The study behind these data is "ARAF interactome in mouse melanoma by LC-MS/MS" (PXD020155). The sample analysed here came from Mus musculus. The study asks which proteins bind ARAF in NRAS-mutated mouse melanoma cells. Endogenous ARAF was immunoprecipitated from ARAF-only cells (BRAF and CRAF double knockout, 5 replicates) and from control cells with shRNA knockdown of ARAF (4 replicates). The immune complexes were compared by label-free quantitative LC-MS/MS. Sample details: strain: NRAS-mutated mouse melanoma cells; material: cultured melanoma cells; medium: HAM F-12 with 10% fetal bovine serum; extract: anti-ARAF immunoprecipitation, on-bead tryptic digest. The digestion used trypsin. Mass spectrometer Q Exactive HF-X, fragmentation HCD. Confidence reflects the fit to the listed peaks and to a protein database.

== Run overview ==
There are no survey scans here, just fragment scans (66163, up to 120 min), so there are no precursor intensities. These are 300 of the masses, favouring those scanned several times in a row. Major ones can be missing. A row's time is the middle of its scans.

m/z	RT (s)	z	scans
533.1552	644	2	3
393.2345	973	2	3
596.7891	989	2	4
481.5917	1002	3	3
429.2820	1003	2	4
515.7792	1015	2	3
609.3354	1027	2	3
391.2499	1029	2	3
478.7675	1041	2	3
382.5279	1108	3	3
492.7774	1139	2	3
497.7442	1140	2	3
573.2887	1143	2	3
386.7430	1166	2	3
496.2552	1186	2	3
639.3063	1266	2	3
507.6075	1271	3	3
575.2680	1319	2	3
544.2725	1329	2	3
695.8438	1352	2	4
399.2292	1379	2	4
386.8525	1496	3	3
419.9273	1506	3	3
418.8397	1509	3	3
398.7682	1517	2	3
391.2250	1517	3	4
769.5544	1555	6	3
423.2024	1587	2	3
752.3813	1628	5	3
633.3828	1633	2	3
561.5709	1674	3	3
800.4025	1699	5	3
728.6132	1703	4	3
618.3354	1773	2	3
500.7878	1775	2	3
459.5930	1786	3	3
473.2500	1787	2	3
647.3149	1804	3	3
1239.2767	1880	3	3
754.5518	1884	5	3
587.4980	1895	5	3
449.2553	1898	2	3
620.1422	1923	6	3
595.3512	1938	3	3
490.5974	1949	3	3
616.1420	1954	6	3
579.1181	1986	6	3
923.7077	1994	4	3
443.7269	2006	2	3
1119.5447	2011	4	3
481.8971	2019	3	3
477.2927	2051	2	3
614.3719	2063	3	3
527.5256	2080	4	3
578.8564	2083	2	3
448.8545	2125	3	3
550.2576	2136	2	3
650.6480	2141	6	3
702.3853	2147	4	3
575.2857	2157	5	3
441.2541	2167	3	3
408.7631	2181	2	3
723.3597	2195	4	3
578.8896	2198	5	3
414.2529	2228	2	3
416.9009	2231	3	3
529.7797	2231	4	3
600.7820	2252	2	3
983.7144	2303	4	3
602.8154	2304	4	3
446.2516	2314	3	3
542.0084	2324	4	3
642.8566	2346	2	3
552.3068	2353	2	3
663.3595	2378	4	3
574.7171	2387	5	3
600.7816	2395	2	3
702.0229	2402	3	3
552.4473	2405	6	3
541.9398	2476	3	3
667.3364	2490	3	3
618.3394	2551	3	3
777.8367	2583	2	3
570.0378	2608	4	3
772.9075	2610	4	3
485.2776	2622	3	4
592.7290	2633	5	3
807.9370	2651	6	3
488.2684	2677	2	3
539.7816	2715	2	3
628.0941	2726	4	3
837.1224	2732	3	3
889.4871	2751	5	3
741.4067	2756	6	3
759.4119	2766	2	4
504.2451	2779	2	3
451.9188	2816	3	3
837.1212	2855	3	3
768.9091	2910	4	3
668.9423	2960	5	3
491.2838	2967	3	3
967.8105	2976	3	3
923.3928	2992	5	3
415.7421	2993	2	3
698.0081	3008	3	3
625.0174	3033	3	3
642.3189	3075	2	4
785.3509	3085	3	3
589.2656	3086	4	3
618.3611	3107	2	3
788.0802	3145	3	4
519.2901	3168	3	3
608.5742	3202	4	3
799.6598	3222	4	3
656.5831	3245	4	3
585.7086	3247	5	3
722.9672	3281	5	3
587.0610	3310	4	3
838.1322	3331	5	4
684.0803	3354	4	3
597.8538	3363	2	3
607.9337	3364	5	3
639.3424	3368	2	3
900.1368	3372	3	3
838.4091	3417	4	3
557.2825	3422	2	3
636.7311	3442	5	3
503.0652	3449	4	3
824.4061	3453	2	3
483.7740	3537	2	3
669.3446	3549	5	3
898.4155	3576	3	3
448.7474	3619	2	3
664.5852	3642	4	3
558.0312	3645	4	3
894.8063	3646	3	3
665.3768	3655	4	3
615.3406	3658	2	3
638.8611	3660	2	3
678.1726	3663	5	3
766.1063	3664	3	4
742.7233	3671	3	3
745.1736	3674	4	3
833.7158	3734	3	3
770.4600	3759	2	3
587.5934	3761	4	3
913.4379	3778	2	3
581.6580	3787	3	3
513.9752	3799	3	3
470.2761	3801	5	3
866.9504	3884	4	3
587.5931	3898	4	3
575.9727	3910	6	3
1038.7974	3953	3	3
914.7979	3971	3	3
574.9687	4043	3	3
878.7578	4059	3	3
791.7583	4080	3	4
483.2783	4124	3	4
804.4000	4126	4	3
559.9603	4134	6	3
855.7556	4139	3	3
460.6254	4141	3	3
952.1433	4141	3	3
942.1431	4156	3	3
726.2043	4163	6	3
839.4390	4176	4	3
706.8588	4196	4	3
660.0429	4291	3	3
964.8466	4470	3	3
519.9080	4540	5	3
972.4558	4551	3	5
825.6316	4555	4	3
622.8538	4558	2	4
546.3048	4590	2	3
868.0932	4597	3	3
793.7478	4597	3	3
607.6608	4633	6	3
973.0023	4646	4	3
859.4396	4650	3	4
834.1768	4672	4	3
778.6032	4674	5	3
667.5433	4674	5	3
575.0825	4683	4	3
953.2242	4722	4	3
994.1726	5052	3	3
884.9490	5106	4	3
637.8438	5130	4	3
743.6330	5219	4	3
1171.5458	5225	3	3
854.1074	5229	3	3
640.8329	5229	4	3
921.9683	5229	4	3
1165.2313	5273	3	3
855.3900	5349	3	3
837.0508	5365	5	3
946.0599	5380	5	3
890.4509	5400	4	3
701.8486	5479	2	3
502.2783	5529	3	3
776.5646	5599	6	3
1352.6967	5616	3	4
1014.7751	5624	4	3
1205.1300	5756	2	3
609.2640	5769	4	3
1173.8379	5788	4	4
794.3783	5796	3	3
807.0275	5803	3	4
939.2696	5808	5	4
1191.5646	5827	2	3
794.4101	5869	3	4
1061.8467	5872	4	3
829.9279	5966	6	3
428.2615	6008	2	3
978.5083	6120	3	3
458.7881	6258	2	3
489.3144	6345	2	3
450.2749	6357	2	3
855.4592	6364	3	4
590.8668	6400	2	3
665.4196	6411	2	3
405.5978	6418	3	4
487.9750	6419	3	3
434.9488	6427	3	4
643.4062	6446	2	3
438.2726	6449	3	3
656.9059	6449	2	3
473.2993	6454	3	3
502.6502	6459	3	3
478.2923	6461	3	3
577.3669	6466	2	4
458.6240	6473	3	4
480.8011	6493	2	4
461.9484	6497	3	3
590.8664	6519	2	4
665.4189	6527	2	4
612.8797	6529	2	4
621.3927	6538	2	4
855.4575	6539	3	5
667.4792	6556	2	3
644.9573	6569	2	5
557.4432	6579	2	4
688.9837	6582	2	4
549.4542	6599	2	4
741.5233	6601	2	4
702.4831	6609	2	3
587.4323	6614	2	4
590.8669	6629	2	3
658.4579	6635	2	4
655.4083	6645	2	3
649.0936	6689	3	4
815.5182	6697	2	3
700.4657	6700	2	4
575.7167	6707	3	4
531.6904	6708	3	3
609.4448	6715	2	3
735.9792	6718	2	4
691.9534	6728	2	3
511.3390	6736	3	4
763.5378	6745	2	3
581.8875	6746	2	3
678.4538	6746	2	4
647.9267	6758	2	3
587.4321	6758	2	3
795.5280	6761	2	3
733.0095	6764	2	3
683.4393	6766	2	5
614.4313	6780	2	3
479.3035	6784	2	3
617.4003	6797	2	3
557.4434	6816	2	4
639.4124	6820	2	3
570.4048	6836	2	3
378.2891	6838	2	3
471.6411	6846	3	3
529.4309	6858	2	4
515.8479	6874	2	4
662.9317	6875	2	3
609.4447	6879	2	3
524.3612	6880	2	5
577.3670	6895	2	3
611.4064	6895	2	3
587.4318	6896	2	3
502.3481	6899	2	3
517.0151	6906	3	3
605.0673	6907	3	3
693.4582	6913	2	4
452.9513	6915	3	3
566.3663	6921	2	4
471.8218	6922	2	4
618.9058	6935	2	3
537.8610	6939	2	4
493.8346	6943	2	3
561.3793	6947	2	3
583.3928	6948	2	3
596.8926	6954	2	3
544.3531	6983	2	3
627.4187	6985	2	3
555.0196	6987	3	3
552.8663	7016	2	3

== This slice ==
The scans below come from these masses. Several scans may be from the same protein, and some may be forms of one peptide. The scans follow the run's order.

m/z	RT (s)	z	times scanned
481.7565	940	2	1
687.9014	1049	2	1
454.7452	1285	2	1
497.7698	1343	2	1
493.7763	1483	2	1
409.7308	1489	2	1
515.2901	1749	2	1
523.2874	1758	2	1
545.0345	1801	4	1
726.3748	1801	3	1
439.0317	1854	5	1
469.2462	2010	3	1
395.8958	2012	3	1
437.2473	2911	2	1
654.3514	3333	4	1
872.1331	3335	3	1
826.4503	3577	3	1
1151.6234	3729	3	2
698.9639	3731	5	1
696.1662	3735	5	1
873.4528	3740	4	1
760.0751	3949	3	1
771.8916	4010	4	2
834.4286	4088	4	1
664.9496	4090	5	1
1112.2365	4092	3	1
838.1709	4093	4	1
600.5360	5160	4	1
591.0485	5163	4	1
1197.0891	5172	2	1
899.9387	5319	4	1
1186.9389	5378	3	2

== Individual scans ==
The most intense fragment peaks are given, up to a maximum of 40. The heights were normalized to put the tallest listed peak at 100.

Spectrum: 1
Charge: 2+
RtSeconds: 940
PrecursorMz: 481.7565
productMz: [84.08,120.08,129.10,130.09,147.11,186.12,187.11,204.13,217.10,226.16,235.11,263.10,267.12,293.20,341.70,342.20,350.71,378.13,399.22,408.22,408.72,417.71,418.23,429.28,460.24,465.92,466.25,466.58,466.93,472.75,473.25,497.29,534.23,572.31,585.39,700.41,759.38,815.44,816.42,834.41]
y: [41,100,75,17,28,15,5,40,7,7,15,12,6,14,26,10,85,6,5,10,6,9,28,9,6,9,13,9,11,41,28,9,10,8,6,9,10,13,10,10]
Annotated peaks: y1 (147.11); y2 (204.13); y4 (429.28); y5 (585.39); y5(2+) (293.20); y6 (700.41); y6(2+) (350.71); y7 (815.44); y7(2+) (408.22); b2 (263.10); b3 (378.13); b4 (534.23); b6 (759.38); y1-18 (129.10); y1-17 (130.09); y2-18 (186.12); y2-17 (187.11); y6-18(2+) (341.70); y7-18(2+) (399.22); a2 (235.11); precursor-18(2+) (472.75); precursor-17(2+) (473.25); internal PK (226.16); internal DRPK (497.29); Imm-K-17 (84.08); Imm-F (120.08)
Putative IDs:
#1 FDDRPKGK - secure
Source protein: FMR1-interacting protein NUFIP2 (Nufip2, Q5F2E7)

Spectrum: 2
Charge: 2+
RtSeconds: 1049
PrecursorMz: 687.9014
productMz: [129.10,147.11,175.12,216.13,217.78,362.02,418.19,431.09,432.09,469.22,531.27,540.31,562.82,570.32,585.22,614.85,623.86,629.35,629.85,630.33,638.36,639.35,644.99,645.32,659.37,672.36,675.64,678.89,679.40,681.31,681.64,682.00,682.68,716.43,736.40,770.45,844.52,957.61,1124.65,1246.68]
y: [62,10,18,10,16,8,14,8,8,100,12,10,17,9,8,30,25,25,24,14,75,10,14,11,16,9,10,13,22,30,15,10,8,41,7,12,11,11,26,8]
Annotated peaks: y1 (147.11); y7 (716.43); y8 (844.52); y9 (957.61); y12 (1246.68); y12(2+) (623.86); b2 (216.13); b4 (418.19); b5 (531.27); b6 (659.37); b12(2+) (614.85); y1-18 (129.10); precursor-18(2+) (678.89); precursor-17(2+) (679.40); internal PGLSSK (570.32)
Putative IDs:
#1 KSSDIKPGLSSKK - secure
Source protein: FMR1-interacting protein NUFIP2 (Nufip2, Q5F2E7)

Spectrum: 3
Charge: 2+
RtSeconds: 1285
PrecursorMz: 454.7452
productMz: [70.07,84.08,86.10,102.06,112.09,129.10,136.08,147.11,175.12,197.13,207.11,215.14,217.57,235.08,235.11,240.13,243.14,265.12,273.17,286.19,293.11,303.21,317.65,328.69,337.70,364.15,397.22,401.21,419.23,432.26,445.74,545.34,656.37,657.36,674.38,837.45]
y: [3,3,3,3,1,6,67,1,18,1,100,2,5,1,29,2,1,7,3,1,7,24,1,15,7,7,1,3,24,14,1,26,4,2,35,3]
Annotated peaks: y1 (175.12); y2 (303.21); y3 (432.26); y4 (545.34); y4(2+) (273.17); y5 (674.38); y5(2+) (337.70); y6 (837.45); y6(2+) (419.23); b2 (235.11); b3 (364.15); y2-17 (286.19); y5-18 (656.37); y5-17 (657.36); y5-18(2+) (328.69); a2 (207.11); precursor-18(2+) (445.74); internal EL-28 (215.14); internal EL (243.14); internal YE-28 (265.12); internal YE (293.11); Imm-K-17 (84.08); Imm-L/I (86.10); Imm-E (102.06); Imm-R-17 (112.09); Imm-Y (136.08)
Putative IDs:
#1 AYELEKR - secure
Source protein: FMR1-interacting protein NUFIP2 (Nufip2, Q5F2E7) (or a close relative)

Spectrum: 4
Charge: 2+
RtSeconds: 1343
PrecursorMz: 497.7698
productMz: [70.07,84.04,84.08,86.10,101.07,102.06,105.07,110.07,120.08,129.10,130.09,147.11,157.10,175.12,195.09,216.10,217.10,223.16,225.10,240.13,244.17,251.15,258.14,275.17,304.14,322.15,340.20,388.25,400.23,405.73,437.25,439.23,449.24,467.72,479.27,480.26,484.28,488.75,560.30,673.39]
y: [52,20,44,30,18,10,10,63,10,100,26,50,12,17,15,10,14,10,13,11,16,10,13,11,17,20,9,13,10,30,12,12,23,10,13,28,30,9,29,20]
Annotated peaks: y1 (147.11); y2 (275.17); y3 (388.25); y5 (560.30); y6 (673.39); y7(2+) (405.73); y8(2+) (449.24); b3 (322.15); b6(2+) (304.14); y1-18 (129.10); y1-17 (130.09); y2-17 (258.14); a2 (157.10); internal HI-28 (223.16); internal SH (225.10); internal HI (251.15); Imm-P (70.07); Imm-Q-17 (84.04); Imm-K-17 (84.08); Imm-L/I (86.10); Imm-Q (101.07); Imm-H (110.07)
Putative IDs:
#1 PSHIGDLQK - secure
Source protein: FMR1-interacting protein NUFIP2 (Nufip2, Q5F2E7)

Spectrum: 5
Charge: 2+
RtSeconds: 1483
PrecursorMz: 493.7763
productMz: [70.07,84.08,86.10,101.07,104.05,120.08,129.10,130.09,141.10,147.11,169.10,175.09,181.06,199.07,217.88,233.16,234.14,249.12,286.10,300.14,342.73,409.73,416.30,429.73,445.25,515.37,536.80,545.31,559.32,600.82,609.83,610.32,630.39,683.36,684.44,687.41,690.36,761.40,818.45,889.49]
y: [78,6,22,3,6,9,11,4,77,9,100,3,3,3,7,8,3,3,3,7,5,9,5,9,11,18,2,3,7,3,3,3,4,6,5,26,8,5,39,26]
Annotated peaks: y1 (147.11); y3 (416.30); y4 (515.37); y5 (630.39); y6 (687.41); y7 (818.45); y7(2+) (409.73); y8 (889.49); y8(2+) (445.25); b2 (169.10); b3 (300.14); y1-18 (129.10); y1-17 (130.09); a2 (141.10); Imm-P (70.07); Imm-K-17 (84.08); Imm-L/I (86.10); Imm-M (104.05)
Putative IDs:
#1 PAMGDVLRK - secure
Source protein: FMR1-interacting protein NUFIP2 (Nufip2, Q5F2E7)

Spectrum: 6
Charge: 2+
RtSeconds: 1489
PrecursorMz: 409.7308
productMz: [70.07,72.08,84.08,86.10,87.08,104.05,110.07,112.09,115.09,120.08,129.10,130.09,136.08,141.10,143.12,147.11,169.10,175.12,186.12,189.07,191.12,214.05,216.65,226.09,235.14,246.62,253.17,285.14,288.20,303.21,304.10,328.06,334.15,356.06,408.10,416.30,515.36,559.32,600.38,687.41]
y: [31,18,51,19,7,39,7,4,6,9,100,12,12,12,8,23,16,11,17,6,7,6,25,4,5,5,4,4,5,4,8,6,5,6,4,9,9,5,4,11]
Against scan 5, this peptide measures about 168.09 Da lighter. The peaks in common include scan 5's y1, y3, y4 and y6.
Annotated peaks: y1 (147.11); y2 (303.21); y3 (416.30); y4 (515.36); y6 (687.41); b2 (189.07); b3 (304.10); y1-18 (129.10); y1-17 (130.09); Imm-V (72.08); Imm-K-17 (84.08); Imm-L/I (86.10); Imm-M (104.05); Imm-R-17 (112.09)
Putative IDs:
#1 MGDVLRK - secure
Source protein: FMR1-interacting protein NUFIP2 (Nufip2, Q5F2E7)

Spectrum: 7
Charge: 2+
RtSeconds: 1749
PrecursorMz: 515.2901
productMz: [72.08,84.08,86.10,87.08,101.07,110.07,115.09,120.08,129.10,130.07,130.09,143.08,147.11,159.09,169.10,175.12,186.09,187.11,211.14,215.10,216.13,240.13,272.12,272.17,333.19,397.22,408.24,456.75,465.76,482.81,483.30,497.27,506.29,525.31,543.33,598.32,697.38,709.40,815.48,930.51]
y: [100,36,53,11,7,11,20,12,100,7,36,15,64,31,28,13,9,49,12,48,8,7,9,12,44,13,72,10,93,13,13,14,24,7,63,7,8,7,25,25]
Annotated peaks: y1 (147.11); y2 (333.19); y4 (543.33); y4(2+) (272.17); y7 (815.48); y7(2+) (408.24); y8 (930.51); y8(2+) (465.76); b2 (215.10); b3 (272.12); b7 (697.38); y1-18 (129.10); y1-17 (130.09); y8-18(2+) (456.75); a2 (187.11); precursor-18(2+) (506.29); internal PI (211.14); internal SK (216.13); internal PIW (397.22); Imm-V (72.08); Imm-K-17 (84.08); Imm-L/I (86.10); Imm-W (159.09)
Putative IDs:
#1 VDGSKPIWK - secure
Source protein: FMR1-interacting protein NUFIP2 (Nufip2, Q5F2E7)

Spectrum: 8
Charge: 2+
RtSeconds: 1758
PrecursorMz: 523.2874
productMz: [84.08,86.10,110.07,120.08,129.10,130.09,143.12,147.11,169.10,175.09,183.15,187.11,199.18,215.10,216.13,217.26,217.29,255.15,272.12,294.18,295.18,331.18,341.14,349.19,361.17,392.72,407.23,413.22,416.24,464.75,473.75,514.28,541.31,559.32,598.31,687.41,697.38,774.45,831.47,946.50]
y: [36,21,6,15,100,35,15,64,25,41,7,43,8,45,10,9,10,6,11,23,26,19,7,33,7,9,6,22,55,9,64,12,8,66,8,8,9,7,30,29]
Against scan 7, this peptide measures about 15.99 Da heavier. The peaks in common include that scan's b2, b3, b7 and y1. Moved by the same mass, divided by the ion's charge: that scan's y2 to 349.19, y4 to 559.32, y7 to 831.47, y7(2+) to 416.24, y8 to 946.50.
Annotated peaks: y1 (147.11); y2 (349.19); y4 (559.32); y6 (774.45); y7 (831.47); y7(2+) (416.24); y8 (946.50); y8(2+) (473.75); b2 (215.10); b3 (272.12); b7 (697.38); y1-18 (129.10); y1-17 (130.09); y2-18 (331.18); y4-18 (541.31); y7-18(2+) (407.23); y8-18(2+) (464.75); b4-18 (341.14); a2 (187.11); precursor-18(2+) (514.28); internal SK (216.13); internal PIW[Oxidation] (413.22); Imm-K-17 (84.08); Imm-L/I (86.10)
Putative IDs:
#1 VDGSKPIW[Oxidation]K - probable
Source protein: FMR1-interacting protein NUFIP2 (Nufip2, Q5F2E7)

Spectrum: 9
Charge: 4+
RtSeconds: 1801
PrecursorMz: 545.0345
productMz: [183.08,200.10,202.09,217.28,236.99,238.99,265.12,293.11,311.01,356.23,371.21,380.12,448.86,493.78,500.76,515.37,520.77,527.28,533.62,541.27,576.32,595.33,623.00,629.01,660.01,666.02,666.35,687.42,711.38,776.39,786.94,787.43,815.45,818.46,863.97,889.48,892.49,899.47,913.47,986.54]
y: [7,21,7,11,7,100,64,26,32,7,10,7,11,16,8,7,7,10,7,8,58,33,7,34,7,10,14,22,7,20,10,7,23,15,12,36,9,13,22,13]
Compared with scan 5, this peptide measures about 1190.57 Da heavier. The peaks in common include that scan's y4, y6 and y7.
Annotated peaks: y4 (515.37); y6 (687.42); y7 (818.46); y9 (986.54); y9(2+) (493.78); y15(2+) (786.94); y16(2+) (815.45); y17(2+) (863.97); y17(3+) (576.32); y18(2+) (892.49); y18(3+) (595.33); y19(3+) (629.01); b2 (293.11); a2 (265.12)
Putative IDs:
#1 YETGPGGTSRGKPAMGDVLRK - secure
Source protein: FMR1-interacting protein NUFIP2 (Nufip2, Q5F2E7)

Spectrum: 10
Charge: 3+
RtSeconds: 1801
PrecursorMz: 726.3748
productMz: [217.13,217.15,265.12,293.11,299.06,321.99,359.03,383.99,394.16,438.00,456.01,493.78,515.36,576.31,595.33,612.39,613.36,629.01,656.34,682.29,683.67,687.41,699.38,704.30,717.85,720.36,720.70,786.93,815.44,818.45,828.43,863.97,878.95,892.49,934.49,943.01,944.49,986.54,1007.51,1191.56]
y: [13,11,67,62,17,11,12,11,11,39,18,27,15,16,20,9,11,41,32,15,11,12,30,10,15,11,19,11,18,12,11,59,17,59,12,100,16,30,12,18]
Same neutral mass as scan 9, at another charge and at about the same time. The peaks in common include that scan's y6, y7, y9, y9(2+), y15(2+), y16(2+), y17(2+) and y18(2+).
Annotated peaks: y4 (515.36); y6 (687.41); y7 (818.45); y9 (986.54); y9(2+) (493.78); y15(2+) (786.93); y16(2+) (815.44); y17(2+) (863.97); y18(2+) (892.49); y19(2+) (943.01); y20(2+) (1007.51); b2 (293.11); b3 (394.16); b12 (1191.56); y5-18 (612.39); y5-17 (613.36); y13-17(2+) (699.38); y19-17(2+) (934.49); a2 (265.12); precursor-18(3+) (720.36); precursor-17(3+) (720.70)
Putative IDs:
#1 YETGPGGTSRGKPAMGDVLRK - secure
Source protein: FMR1-interacting protein NUFIP2 (Nufip2, Q5F2E7)

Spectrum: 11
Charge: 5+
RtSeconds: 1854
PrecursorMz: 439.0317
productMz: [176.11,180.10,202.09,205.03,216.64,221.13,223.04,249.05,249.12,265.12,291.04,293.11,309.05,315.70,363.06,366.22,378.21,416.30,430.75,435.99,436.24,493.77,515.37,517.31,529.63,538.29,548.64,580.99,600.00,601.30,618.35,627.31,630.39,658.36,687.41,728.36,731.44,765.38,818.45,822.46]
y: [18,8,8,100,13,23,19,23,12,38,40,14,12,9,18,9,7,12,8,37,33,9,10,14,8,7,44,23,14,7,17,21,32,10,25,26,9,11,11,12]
Compared with scan 9, the neutral mass is about 14.01 Da heavier. Shared peaks include scan 9's b2, y4, y6, y7 and y9(2+). Shifted by that mass, divided by the ion's charge: that scan's y16(2+) to 822.46, y17(3+) to 580.99, y18(3+) to 600.00.
Annotated peaks: y3 (416.30); y4 (515.37); y5 (630.39); y5(2+) (315.70); y6 (687.41); y7 (818.45); y9(2+) (493.77); y15(3+) (529.63); y16(2+) (822.46); y16(3+) (548.64); y17(3+) (580.99); y18(3+) (600.00); b2 (293.11); y8-18(2+) (436.24); a2 (265.12)
Putative IDs:
#1 YETGPGGTSR[Methyl]GKPAMGDVLRK - favoured
#2 YETGPGGTSRGK[Methyl]PAMGDVLRK - outside chance
Too few site-determining ions to place the modification firmly.
Source protein: FMR1-interacting protein NUFIP2 (Nufip2, Q5F2E7), if the peptide is right

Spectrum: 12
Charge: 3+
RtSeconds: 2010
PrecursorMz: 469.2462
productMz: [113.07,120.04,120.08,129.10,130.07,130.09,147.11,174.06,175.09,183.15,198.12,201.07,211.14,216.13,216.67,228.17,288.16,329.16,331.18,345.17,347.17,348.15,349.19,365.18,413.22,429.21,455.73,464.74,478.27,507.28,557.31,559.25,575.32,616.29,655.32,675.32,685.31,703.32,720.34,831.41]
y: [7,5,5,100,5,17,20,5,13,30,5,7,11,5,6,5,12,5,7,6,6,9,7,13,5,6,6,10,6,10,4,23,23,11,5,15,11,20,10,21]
Annotated peaks: y1 (147.11); y2 (365.18); y3 (478.27); y4 (575.32); y4(2+) (288.16); b3 (345.17); b6 (616.29); b7 (703.32); b8 (831.41); b9(2+) (464.74); y1-18 (129.10); y1-17 (130.09); y2-18 (347.17); y2-17 (348.15); y4-18 (557.31); b7-18 (685.31); b9-18(2+) (455.73); a7 (675.32); internal PIW[Dioxidation] (429.21)
Putative IDs:
#1 GMRVDGSKPIW[Dioxidation]K - probable
Source protein: FMR1-interacting protein NUFIP2 (Nufip2, Q5F2E7)

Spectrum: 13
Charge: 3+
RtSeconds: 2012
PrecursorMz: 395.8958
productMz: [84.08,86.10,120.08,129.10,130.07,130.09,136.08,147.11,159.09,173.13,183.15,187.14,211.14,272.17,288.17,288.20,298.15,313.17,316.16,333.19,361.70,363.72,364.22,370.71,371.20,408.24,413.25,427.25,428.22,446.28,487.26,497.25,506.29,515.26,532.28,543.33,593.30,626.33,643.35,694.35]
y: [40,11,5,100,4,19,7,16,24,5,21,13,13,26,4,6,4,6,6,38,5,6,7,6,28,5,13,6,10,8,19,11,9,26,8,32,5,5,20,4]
Compared with scan 7, this peptide measures about 156.10 Da heavier. Recurring here: that scan's y1, y2, y4, y4(2+) and y7(2+). Shifted by that mass: scan 7's b2 to 371.20 (b3 here), b3 to 428.22 (b4 here).
Annotated peaks: y1 (147.11); y2 (333.19); y3 (446.28); y4 (543.33); y4(2+) (272.17); y7(2+) (408.24); b3 (371.20); b4 (428.22); b5 (515.26); b6 (643.35); b7(2+) (370.71); b8(2+) (427.25); y1-18 (129.10); y1-17 (130.09); y2-17 (316.16); y9-18(2+) (506.29); b2-17(2+) (120.08); b5-18 (497.25); b6-17 (626.33); b6-18(2+) (313.17); b7-18(2+) (361.70); a5 (487.26); internal PI-28 (183.15); internal PI (211.14); Imm-K-17 (84.08); Imm-L/I (86.10); Imm-W (159.09)
Putative IDs:
#1 RVDGSKPIWK - secure
Source protein: FMR1-interacting protein NUFIP2 (Nufip2, Q5F2E7)

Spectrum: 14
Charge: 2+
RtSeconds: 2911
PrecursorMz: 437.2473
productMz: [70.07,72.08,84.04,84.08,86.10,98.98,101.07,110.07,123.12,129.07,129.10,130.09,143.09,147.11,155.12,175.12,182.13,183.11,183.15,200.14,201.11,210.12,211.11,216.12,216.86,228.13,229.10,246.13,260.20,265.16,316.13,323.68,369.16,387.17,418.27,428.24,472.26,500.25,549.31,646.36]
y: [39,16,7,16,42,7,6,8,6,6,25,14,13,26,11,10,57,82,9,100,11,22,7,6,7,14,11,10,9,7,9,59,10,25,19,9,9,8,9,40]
Annotated peaks: y1 (147.11); y2 (260.20); y4 (418.27); y5 (549.31); y6 (646.36); y6(2+) (323.68); b2 (228.13); y1-18 (129.10); y1-17 (130.09); b2-18 (210.12); b2-17 (211.11); a1 (101.07); a2 (200.14); precursor-18(2+) (428.24); internal PM-28 (201.11); internal PM (229.10); internal PMS (316.13); internal PMSA (387.17); internal PMSAL (500.25); Imm-P (70.07); Imm-V (72.08); Imm-Q-17 (84.04); Imm-K-17 (84.08); Imm-L/I (86.10)
Putative IDs:
#1 QVPMSALK - secure
Source protein: FMR1-interacting protein NUFIP2 (Nufip2, Q5F2E7)

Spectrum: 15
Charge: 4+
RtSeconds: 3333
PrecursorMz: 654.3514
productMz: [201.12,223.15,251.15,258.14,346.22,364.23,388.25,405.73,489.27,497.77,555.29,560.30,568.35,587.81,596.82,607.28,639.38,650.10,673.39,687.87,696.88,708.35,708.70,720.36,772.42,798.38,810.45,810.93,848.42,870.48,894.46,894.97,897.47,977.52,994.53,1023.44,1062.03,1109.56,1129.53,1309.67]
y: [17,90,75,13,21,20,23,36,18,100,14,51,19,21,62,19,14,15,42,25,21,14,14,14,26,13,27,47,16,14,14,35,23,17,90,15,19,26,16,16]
Relative to scan 4, this peptide measures about 1619.85 Da heavier. Shared peaks include that scan's y3, y5, y6 and y7(2+).
Annotated peaks: y3 (388.25); y5 (560.30); y6 (673.39); y7 (810.45); y7(2+) (405.73); y8 (897.47); y9 (994.53); y9(2+) (497.77); y10 (1109.56); y10(2+) (555.29); y12 (1309.67); y21(2+) (1062.03); b2 (251.15); b3 (364.23); b9(2+) (489.27); b12(2+) (596.82); b14(2+) (696.88); b16(2+) (810.93); y2-17 (258.14); b3-18 (346.22); b12-18(2+) (587.81); b14-18(2+) (687.87); b18-17(2+) (894.46); a2 (223.15); internal LS (201.12); internal PSHIGD (607.28)
Putative IDs:
#1 HILKPGTTESGALSLDPSHIGDLQK - secure
Source protein: FMR1-interacting protein NUFIP2 (Nufip2, Q5F2E7)

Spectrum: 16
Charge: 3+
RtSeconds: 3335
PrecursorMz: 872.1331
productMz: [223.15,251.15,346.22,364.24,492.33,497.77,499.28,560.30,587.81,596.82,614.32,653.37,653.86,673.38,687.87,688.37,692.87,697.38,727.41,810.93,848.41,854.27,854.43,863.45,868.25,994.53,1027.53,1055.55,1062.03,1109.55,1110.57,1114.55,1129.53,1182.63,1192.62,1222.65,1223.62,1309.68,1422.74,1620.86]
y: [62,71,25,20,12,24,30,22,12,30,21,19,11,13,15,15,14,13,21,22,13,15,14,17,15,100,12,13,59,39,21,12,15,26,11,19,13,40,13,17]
The same neutral mass as scan 15, in a different charge state and at about the same time. Shared peaks include scan 15's b16(2+), y5, y6, y9, y9(2+), y10, y12 and y21(2+).
Annotated peaks: y5 (560.30); y6 (673.38); y9 (994.53); y9(2+) (497.77); y10 (1109.55); y11 (1222.65); y12 (1309.68); y13 (1422.74); y21(2+) (1062.03); y23(2+) (1182.63); b2 (251.15); b3 (364.24); b4 (492.33); b12 (1192.62); b12(2+) (596.82); b13(2+) (653.37); b16 (1620.86); b16(2+) (810.93); b3-18 (346.22); b12-18(2+) (587.81); b14-18(2+) (687.87); b14-17(2+) (688.37); a2 (223.15)
Putative IDs:
#1 HILKPGTTESGALSLDPSHIGDLQK - probable
Source protein: FMR1-interacting protein NUFIP2 (Nufip2, Q5F2E7)

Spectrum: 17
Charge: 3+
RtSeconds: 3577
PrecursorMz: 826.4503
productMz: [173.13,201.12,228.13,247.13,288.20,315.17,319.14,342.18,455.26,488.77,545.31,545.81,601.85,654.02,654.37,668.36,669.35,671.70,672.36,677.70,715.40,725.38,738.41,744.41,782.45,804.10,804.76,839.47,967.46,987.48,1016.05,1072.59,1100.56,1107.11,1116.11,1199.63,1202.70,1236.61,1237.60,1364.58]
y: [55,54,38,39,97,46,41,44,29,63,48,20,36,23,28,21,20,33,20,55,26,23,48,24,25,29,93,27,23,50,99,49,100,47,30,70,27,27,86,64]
Annotated peaks: y2 (247.13); b6 (669.35); b7 (782.45); b8 (839.47); b9(2+) (488.77); b10(2+) (545.31); b11 (1202.70); b11(2+) (601.85); b20(2+) (1016.05); b21(2+) (1072.59); b22(2+) (1116.11); b22-18(2+) (1107.11)
Putative IDs:
#1 RTSPQVLGHILKPGTTESGALSLD - probable
Source protein: FMR1-interacting protein NUFIP2 (Nufip2, Q5F2E7)

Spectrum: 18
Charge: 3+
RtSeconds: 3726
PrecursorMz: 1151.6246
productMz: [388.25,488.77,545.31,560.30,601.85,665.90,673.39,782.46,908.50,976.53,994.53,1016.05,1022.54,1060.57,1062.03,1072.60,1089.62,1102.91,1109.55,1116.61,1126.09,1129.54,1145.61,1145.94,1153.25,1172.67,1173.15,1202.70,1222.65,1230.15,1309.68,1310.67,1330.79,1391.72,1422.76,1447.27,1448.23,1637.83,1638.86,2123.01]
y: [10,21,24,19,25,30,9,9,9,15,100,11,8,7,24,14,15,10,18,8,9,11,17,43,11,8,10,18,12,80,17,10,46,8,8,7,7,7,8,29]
Relative to scan 16, the neutral mass is about 838.47 Da heavier. Recurring here: that scan's y5, y6, y9, y10, y11, y12, y13 and y21(2+). Moved by the same mass, divided by the ion's charge: that scan's b2 to 1089.62 (b10 here), b3 to 1202.70 (b11 here), b4 to 1330.79 (b12 here), b12(2+) to 1016.05 (b20(2+) here), b13(2+) to 1072.60 (b21(2+) here).
Annotated peaks: y3 (388.25); y5 (560.30); y6 (673.39); y9 (994.53); y10 (1109.55); y11 (1222.65); y12 (1309.68); y13 (1422.76); y16 (1637.83); y21(2+) (1062.03); y22(2+) (1126.09); b7 (782.46); b9 (976.53); b9(2+) (488.77); b10 (1089.62); b10(2+) (545.31); b11 (1202.70); b11(2+) (601.85); b12 (1330.79); b12(2+) (665.90); b17(2+) (908.50); b20(2+) (1016.05); b21(2+) (1072.60); b28(2+) (1447.27); precursor-18(3+) (1145.61); precursor-17(3+) (1145.94)
Putative IDs:
#1 RTSPQVLGHILKPGTTESGALSLDPSHIGDLQK - probable
Source protein: FMR1-interacting protein NUFIP2 (Nufip2, Q5F2E7)

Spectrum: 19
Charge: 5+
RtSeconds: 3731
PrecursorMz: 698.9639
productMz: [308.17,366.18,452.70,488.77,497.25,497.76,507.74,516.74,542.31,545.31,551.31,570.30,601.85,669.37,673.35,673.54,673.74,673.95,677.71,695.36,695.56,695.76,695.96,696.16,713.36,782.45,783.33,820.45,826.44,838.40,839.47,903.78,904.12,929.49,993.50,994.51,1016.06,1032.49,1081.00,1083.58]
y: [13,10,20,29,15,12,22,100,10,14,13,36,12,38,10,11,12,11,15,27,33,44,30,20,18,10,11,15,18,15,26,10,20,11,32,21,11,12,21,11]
Annotated peaks: y9 (1032.49); y9(2+) (516.74); y16(2+) (838.40); y21(2+) (1081.00); y26(3+) (903.78); b5 (570.30); b6 (669.37); b7 (782.45); b8 (839.47); b9(2+) (488.77); b10(2+) (545.31); b11(2+) (601.85); b20(2+) (1016.06); b20(3+) (677.71); b24(3+) (820.45); y9-18(2+) (507.74); a5 (542.31); precursor-18(5+) (695.36); precursor-17(5+) (695.56); internal LGH (308.17); precursor-17(5+) iso1 (695.76); precursor-17(5+) iso2 (695.96); precursor-17(5+) iso3 (696.16); y26(3+) iso1 (904.12)
Putative IDs:
#1 RTSPQVLGHILKPGTTESGALSLDPSHIGDLQK + a calcium ion in place of two protons (+37.947 Da) (site open) - uncertain
Source protein: FMR1-interacting protein NUFIP2 (Nufip2, Q5F2E7), if the peptide is right

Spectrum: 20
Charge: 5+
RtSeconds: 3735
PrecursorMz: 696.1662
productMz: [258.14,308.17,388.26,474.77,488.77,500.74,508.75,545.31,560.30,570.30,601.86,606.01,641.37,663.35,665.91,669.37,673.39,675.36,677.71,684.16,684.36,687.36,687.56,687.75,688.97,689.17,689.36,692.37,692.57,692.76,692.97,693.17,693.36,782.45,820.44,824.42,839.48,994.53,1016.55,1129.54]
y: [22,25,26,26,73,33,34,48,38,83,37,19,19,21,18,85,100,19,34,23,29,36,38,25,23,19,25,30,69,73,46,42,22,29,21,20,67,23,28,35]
Annotated peaks: y3 (388.26); y5 (560.30); y6 (673.39); y9 (994.53); b5 (570.30); b6 (669.37); b7 (782.45); b8 (839.48); b9(2+) (488.77); b10(2+) (545.31); b11(2+) (601.86); b12(2+) (665.91); b17(3+) (606.01); b20(3+) (677.71); y2-17 (258.14); y22-17(2+) (1129.54); a6 (641.37); precursor-18(5+) (692.57); precursor-17(5+) (692.76); internal LGH (308.17); precursor-17(5+) iso1 (692.97); precursor-17(5+) iso2 (693.17); precursor-17(5+) iso3 (693.36)
Putative IDs:
#1 RTSPQVLGHILKPGTTESGALSLDPSHIGDLQK with an aluminium ion in place of three protons (+23.958 Da); the site is not settled - uncertain
Source protein: FMR1-interacting protein NUFIP2 (Nufip2, Q5F2E7), if the peptide is right

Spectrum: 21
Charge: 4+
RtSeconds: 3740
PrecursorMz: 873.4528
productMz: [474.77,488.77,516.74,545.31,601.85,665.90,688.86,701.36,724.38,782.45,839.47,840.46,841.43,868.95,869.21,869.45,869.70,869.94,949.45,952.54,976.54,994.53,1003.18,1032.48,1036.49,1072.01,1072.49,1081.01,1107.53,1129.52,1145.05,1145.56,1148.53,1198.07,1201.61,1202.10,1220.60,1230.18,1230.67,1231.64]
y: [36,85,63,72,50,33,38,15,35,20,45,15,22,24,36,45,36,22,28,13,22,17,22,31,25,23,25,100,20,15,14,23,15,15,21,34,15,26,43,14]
Annotated peaks: y9 (1032.48); y9(2+) (516.74); y21(2+) (1081.01); y22(2+) (1145.05); y23(2+) (1201.61); b7 (782.45); b8 (839.47); b9 (976.54); b9(2+) (488.77); b10(2+) (545.31); b11(2+) (601.85); b12(2+) (665.90); b24(2+) (1230.18); y21-18(2+) (1072.01); y21-17(2+) (1072.49); precursor-18(4+) (868.95); precursor-17(4+) (869.21); precursor-17(4+) iso1 (869.45); precursor-17(4+) iso2 (869.70); precursor-17(4+) iso3 (869.94); y22(2+) iso1 (1145.56)
Putative IDs:
#1 RTSPQVLGHILKPGTTESGALSLDPSHIGDLQK with a calcium ion in place of two protons (+37.947 Da) (unlocalised) - uncertain
Source protein: FMR1-interacting protein NUFIP2 (Nufip2, Q5F2E7), if the peptide is right

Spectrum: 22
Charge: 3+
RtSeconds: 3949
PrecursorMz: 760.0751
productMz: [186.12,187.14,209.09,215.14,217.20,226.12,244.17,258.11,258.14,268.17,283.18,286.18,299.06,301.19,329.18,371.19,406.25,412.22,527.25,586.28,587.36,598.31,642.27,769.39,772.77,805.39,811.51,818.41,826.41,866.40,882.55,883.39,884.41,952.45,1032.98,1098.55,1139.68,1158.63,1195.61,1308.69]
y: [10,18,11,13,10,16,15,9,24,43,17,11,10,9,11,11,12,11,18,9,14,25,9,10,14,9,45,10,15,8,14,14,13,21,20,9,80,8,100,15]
Annotated peaks: y2 (244.17); y5 (587.36); y10 (1098.55); y11 (1195.61); y11(2+) (598.31); y12 (1308.69); b3 (286.18); b3-18 (268.17); internal GAE (258.11); internal GAEI (371.19)
Putative IDs:
#1 ATLVSQGAEIIPSGTEHPVFPK - probable
Source protein: FMR1-interacting protein NUFIP2 (Nufip2, Q5F2E7)

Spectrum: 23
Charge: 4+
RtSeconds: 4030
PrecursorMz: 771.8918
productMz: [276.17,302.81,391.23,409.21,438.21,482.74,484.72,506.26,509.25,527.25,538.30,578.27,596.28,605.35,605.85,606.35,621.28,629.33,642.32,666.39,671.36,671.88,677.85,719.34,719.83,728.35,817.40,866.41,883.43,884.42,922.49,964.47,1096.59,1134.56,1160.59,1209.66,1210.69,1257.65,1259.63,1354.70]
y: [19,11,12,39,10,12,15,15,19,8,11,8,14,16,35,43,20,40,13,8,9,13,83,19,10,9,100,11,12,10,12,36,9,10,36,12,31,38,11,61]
Annotated peaks: y5 (506.26); y6 (621.28); y8 (817.40); y8(2+) (409.21); y9 (964.47); y9(2+) (482.74); y11 (1160.59); y12 (1257.65); y12(2+) (629.33); y13 (1354.70); y13(2+) (677.85); b5 (438.21); b6 (509.25); b7 (596.28); b10(2+) (484.72); b14(2+) (728.35); b18(3+) (642.32); b7-18 (578.27); b14-18(2+) (719.34); b14-17(2+) (719.83); internal FK (276.17); internal PPPV (391.23)
Putative IDs:
#1 HASAAASKEDSWTLFKPPPVFPVDNSSAK - probable
Source protein: FMR1-interacting protein NUFIP2 (Nufip2, Q5F2E7)

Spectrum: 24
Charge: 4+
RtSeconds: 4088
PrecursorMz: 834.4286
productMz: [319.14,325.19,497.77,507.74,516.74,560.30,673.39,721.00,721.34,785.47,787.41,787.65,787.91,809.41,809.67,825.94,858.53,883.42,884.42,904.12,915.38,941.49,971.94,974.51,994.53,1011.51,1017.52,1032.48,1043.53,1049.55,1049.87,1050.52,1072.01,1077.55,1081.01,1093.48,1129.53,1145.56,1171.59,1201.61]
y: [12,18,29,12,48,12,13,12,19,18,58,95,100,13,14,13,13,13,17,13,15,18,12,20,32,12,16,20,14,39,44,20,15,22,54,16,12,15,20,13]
Annotated peaks: y5 (560.30); y6 (673.39); y9 (994.53); y9(2+) (497.77); y20(2+) (1032.48); y21(2+) (1081.01); y21(3+) (721.00); y23(2+) (1201.61); y27(3+) (941.49); y28(3+) (974.51); y30(3+) (1049.55); y30(4+) (787.41); y21-18(2+) (1072.01); internal PQV (325.19); y21(3+) iso1 (721.34)
Putative IDs:
#1 TSPQVLGHILKPGTTESGALSLDPSHIGDLQK with a calcium ion in place of two protons (+37.947 Da); the site is not settled - uncertain
Source protein: FMR1-interacting protein NUFIP2 (Nufip2, Q5F2E7), if the peptide is right

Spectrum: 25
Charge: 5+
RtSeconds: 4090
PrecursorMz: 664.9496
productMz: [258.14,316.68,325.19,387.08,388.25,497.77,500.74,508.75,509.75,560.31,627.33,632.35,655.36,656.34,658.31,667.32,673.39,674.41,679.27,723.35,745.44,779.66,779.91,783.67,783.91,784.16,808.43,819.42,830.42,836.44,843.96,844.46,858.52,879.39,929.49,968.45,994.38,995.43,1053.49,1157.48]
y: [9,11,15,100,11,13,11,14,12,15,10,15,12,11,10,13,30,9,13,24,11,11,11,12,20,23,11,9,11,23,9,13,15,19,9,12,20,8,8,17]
Annotated peaks: y3 (388.25); y5 (560.31); y6 (673.39); y9(2+) (497.77); y12(2+) (667.32); y30(5+) (627.33); y12-18(2+) (658.31); b19-17(2+) (929.49); a3 (258.14)
Putative IDs:
#1 TSPQVLGHILKPGTTESGALSLDPSHIGDLQK and an aluminium ion in place of three protons (+23.958 Da), position not fixed by the fragments - uncertain
Source protein: FMR1-interacting protein NUFIP2 (Nufip2, Q5F2E7), if the peptide is right

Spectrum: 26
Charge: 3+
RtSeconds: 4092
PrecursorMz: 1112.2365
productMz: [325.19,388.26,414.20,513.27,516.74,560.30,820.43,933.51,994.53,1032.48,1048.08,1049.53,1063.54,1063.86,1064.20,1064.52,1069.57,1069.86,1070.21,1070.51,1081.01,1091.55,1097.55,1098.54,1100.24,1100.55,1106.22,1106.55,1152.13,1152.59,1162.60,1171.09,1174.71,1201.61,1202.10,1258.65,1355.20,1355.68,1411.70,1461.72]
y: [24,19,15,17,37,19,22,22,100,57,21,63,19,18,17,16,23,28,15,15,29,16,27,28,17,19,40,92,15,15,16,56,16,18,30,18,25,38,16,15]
Annotated peaks: y3 (388.26); y5 (560.30); y9 (994.53); y20(2+) (1032.48); y21(2+) (1081.01); y23(2+) (1201.61); y26(2+) (1355.20); y27(2+) (1411.70); b4 (414.20); b5 (513.27); b8 (820.43); b9 (933.51); b11 (1174.71); b23(2+) (1171.09); b23-17(2+) (1162.60); precursor-18(3+) (1106.22); precursor-17(3+) (1106.55); internal PQV (325.19)
Putative IDs:
#1 TSPQVLGHILKPGTTESGALSLDPSHIGDLQK plus a calcium ion in place of two protons (+37.947 Da), site not determined - uncertain
Source protein: FMR1-interacting protein NUFIP2 (Nufip2, Q5F2E7), if the peptide is right

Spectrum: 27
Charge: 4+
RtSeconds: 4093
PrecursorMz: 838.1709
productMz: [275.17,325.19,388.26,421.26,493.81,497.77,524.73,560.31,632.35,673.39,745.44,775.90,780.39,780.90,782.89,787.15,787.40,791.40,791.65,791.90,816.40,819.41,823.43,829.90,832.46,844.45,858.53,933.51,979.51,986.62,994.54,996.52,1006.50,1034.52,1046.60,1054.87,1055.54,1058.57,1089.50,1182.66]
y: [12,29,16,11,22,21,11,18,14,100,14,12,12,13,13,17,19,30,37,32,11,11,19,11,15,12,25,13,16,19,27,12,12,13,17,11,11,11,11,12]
Annotated peaks: y2 (275.17); y3 (388.26); y5 (560.31); y6 (673.39); y9 (994.54); y9(2+) (497.77); y28(3+) (979.51); b9 (933.51); b10 (1046.60); internal PQV (325.19); internal LGHI (421.26); internal PQVLGH (632.35)
Putative IDs:
#1 TSPQVLGHILKPGTTESGALSLDPSHIGDLQK with an iron(III) ion in place of three protons (+52.911 Da); the site is not settled - uncertain
Source protein: FMR1-interacting protein NUFIP2 (Nufip2, Q5F2E7), if the peptide is right

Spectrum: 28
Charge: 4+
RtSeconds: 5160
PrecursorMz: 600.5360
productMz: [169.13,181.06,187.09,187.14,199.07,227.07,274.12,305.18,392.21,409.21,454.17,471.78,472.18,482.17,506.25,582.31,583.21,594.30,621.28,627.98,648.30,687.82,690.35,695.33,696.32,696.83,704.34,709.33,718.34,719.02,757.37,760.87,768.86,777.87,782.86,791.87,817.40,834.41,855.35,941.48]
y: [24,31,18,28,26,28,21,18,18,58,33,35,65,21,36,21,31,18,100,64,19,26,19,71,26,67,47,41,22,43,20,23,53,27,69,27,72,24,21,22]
Annotated peaks: -
Putative IDs: not identified

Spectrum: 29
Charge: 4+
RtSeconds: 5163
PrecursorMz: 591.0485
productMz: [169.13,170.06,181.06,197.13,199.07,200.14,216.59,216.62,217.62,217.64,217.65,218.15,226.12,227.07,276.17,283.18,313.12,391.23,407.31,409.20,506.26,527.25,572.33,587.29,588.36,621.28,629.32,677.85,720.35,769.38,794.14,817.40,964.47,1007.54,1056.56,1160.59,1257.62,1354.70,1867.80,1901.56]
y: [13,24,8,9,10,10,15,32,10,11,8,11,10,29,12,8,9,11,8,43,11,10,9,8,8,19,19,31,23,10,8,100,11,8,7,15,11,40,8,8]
Against scan 23, the neutral mass is about 723.37 Da lighter. Shared peaks include that scan's y6, y8, y8(2+), y9, y11, y12(2+), y13 and y13(2+).
Annotated peaks: y2 (218.15); y5 (506.26); y6 (621.28); y7 (720.35); y8 (817.40); y8(2+) (409.20); y9 (964.47); y11 (1160.59); y12(2+) (629.32); y13 (1354.70); y13(2+) (677.85); y2-18 (200.14); b2-18 (227.07); internal PV-28 (169.13); internal PV (197.13); internal FK (276.17); internal PPPV (391.23)
Putative IDs:
#1 EDSWTLFKPPPVFPVDNSSAK - probable
Source protein: FMR1-interacting protein NUFIP2 (Nufip2, Q5F2E7)

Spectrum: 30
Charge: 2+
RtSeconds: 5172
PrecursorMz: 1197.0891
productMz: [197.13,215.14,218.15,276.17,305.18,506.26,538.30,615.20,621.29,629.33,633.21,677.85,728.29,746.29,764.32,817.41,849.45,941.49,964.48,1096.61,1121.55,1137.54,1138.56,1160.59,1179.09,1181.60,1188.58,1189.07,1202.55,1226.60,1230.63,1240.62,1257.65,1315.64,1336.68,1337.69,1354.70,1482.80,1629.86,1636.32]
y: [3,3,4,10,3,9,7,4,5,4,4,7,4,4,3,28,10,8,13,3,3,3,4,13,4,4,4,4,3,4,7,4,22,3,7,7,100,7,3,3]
Compared with scan 29, this peptide measures about 32.00 Da heavier. The peaks in common include that scan's y5, y6, y8, y9, y11, y12(2+), y13 and y13(2+).
Annotated peaks: y2 (218.15); y3 (305.18); y5 (506.26); y6 (621.29); y8 (817.41); y9 (964.48); y11 (1160.59); y12 (1257.65); y12(2+) (629.33); y13 (1354.70); y13(2+) (677.85); y14 (1482.80); y15 (1629.86); b6 (764.32); y12-17 (1240.62); b5-18 (633.21); b6-18 (746.29); precursor-17(2+) (1188.58); internal PV (197.13); internal TL (215.14); internal FK (276.17); internal PPPVF (538.30)
Putative IDs:
#1 EDSW[Dioxidation]TLFKPPPVFPVDNSSAK - probable
Source protein: FMR1-interacting protein NUFIP2 (Nufip2, Q5F2E7)

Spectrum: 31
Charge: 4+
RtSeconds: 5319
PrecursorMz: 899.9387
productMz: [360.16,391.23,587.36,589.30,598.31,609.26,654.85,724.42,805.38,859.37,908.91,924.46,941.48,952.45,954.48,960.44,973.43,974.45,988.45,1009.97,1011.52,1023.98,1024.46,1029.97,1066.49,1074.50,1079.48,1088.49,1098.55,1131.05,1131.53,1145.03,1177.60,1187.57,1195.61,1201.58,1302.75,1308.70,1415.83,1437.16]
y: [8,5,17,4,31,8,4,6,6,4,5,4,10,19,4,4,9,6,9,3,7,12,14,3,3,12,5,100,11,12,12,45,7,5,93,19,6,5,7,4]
Annotated peaks: y3 (391.23); y5 (587.36); y6 (724.42); y9 (1011.52); y10 (1098.55); y11 (1195.61); y11(2+) (598.31); y12 (1308.70); y12(2+) (654.85); b3 (360.16); y11-18 (1177.60); y11-18(2+) (589.30); internal PSGTEH (609.26)
Putative IDs:
#1 VMEVTFQGEYPATLVSQGAEIIPSGTEHPVFPK with a calcium ion in place of two protons (+37.947 Da) (unlocalised) - uncertain
Source protein: FMR1-interacting protein NUFIP2 (Nufip2, Q5F2E7), if the peptide is right

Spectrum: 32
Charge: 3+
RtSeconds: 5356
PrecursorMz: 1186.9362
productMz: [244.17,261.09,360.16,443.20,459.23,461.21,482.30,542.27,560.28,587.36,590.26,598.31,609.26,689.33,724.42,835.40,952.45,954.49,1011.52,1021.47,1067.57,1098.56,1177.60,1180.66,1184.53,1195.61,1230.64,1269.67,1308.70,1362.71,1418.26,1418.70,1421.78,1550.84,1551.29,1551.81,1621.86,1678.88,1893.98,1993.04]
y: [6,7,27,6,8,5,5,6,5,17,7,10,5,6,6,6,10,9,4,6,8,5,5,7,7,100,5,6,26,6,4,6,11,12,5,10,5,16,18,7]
Relative to scan 22, this peptide measures about 1280.58 Da heavier. The peaks in common include scan 22's y2, y5, y10, y11, y11(2+) and y12.
Annotated peaks: y2 (244.17); y5 (587.36); y6 (724.42); y9 (1011.52); y10 (1098.56); y11 (1195.61); y11(2+) (598.31); y12 (1308.70); y13 (1421.78); y14 (1550.84); y15 (1621.86); y16 (1678.88); y18 (1893.98); y19 (1993.04); y24(2+) (1269.67); y26(2+) (1362.71); b3 (360.16); b4 (459.23); b5 (560.28); b7 (835.40); b9 (1021.47); b10 (1184.53); y11-18 (1177.60); b5-18 (542.27); b6-18 (689.33); internal ME (261.09); internal PATLV (482.30); internal PSGTEH (609.26)
Putative IDs:
#1 VMEVTFQGEYPATLVSQGAEIIPSGTEHPVFPK - secure
Source protein: FMR1-interacting protein NUFIP2 (Nufip2, Q5F2E7)

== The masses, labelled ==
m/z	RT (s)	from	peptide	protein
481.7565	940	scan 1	FDDRPKGK	Nufip2
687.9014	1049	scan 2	KSSDIKPGLSSKK	Nufip2
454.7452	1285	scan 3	AYELEKR	Nufip2 (or a close relative)
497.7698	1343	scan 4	PSHIGDLQK	Nufip2
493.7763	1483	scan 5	PAMGDVLRK	Nufip2
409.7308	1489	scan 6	MGDVLRK	Nufip2
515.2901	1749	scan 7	VDGSKPIWK	Nufip2
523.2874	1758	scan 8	VDGSKPIW[Oxidation]K	Nufip2
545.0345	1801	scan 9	YETGPGGTSRGKPAMGDVLRK	Nufip2
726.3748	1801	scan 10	YETGPGGTSRGKPAMGDVLRK	Nufip2
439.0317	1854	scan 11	YETGPGGTSR[Methyl]GKPAMGDVLRK (uncertain)	Nufip2, if the peptide is right
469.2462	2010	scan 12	GMRVDGSKPIW[Dioxidation]K	Nufip2
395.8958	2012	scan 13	RVDGSKPIWK	Nufip2
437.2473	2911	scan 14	QVPMSALK	Nufip2
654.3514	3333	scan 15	HILKPGTTESGALSLDPSHIGDLQK	Nufip2
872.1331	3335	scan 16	HILKPGTTESGALSLDPSHIGDLQK	Nufip2
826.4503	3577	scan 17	RTSPQVLGHILKPGTTESGALSLD	Nufip2
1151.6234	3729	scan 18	RTSPQVLGHILKPGTTESGALSLDPSHIGDLQK	Nufip2
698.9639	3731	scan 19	RTSPQVLGHILKPGTTESGALSLDPSHIGDLQK and a calcium ion in place of two protons (+37.947 Da), position not fixed by the fragments (only a guess)	Nufip2, if the peptide is right
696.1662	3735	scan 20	RTSPQVLGHILKPGTTESGALSLDPSHIGDLQK + an aluminium ion in place of three protons (+23.958 Da) (site open) (only a guess)	Nufip2, if the peptide is right
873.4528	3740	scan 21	RTSPQVLGHILKPGTTESGALSLDPSHIGDLQK + a calcium ion in place of two protons (+37.947 Da) (site open) (only a guess)	Nufip2, if the peptide is right
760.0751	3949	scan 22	ATLVSQGAEIIPSGTEHPVFPK	Nufip2
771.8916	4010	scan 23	HASAAASKEDSWTLFKPPPVFPVDNSSAK	Nufip2
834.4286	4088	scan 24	TSPQVLGHILKPGTTESGALSLDPSHIGDLQK plus a calcium ion in place of two protons (+37.947 Da), site not determined (only a guess)	Nufip2, if the peptide is right
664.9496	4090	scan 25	TSPQVLGHILKPGTTESGALSLDPSHIGDLQK with an aluminium ion in place of three protons (+23.958 Da) (unlocalised) (only a guess)	Nufip2, if the peptide is right
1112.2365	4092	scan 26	TSPQVLGHILKPGTTESGALSLDPSHIGDLQK, carrying a calcium ion in place of two protons (+37.947 Da) at an undetermined site (only a guess)	Nufip2, if the peptide is right
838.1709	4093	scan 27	TSPQVLGHILKPGTTESGALSLDPSHIGDLQK + an iron(III) ion in place of three protons (+52.911 Da) (site open) (only a guess)	Nufip2, if the peptide is right
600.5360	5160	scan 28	unknown	-
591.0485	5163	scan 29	EDSWTLFKPPPVFPVDNSSAK	Nufip2
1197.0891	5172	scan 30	EDSW[Dioxidation]TLFKPPPVFPVDNSSAK	Nufip2
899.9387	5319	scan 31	VMEVTFQGEYPATLVSQGAEIIPSGTEHPVFPK plus a calcium ion in place of two protons (+37.947 Da), site not determined (only a guess)	Nufip2, if the peptide is right
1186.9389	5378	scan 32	VMEVTFQGEYPATLVSQGAEIIPSGTEHPVFPK	Nufip2

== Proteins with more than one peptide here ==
- Scans 1, 2, 3, 4, 5, 6, 7, 8, 9, 10, 12, 13, 14, 15, 16, 17, 18, 22, 23, 29, 30 and 32: 18 peptides of FMR1-interacting protein NUFIP2 (Nufip2, Q5F2E7). These scans cover residues 270-351, 399-406 and 529-600 of its 692 residues. 1 of the peptides could also come from a close relative. Scans 11, 19, 20, 21, 24, 25, 26, 27 and 31 may belong here too.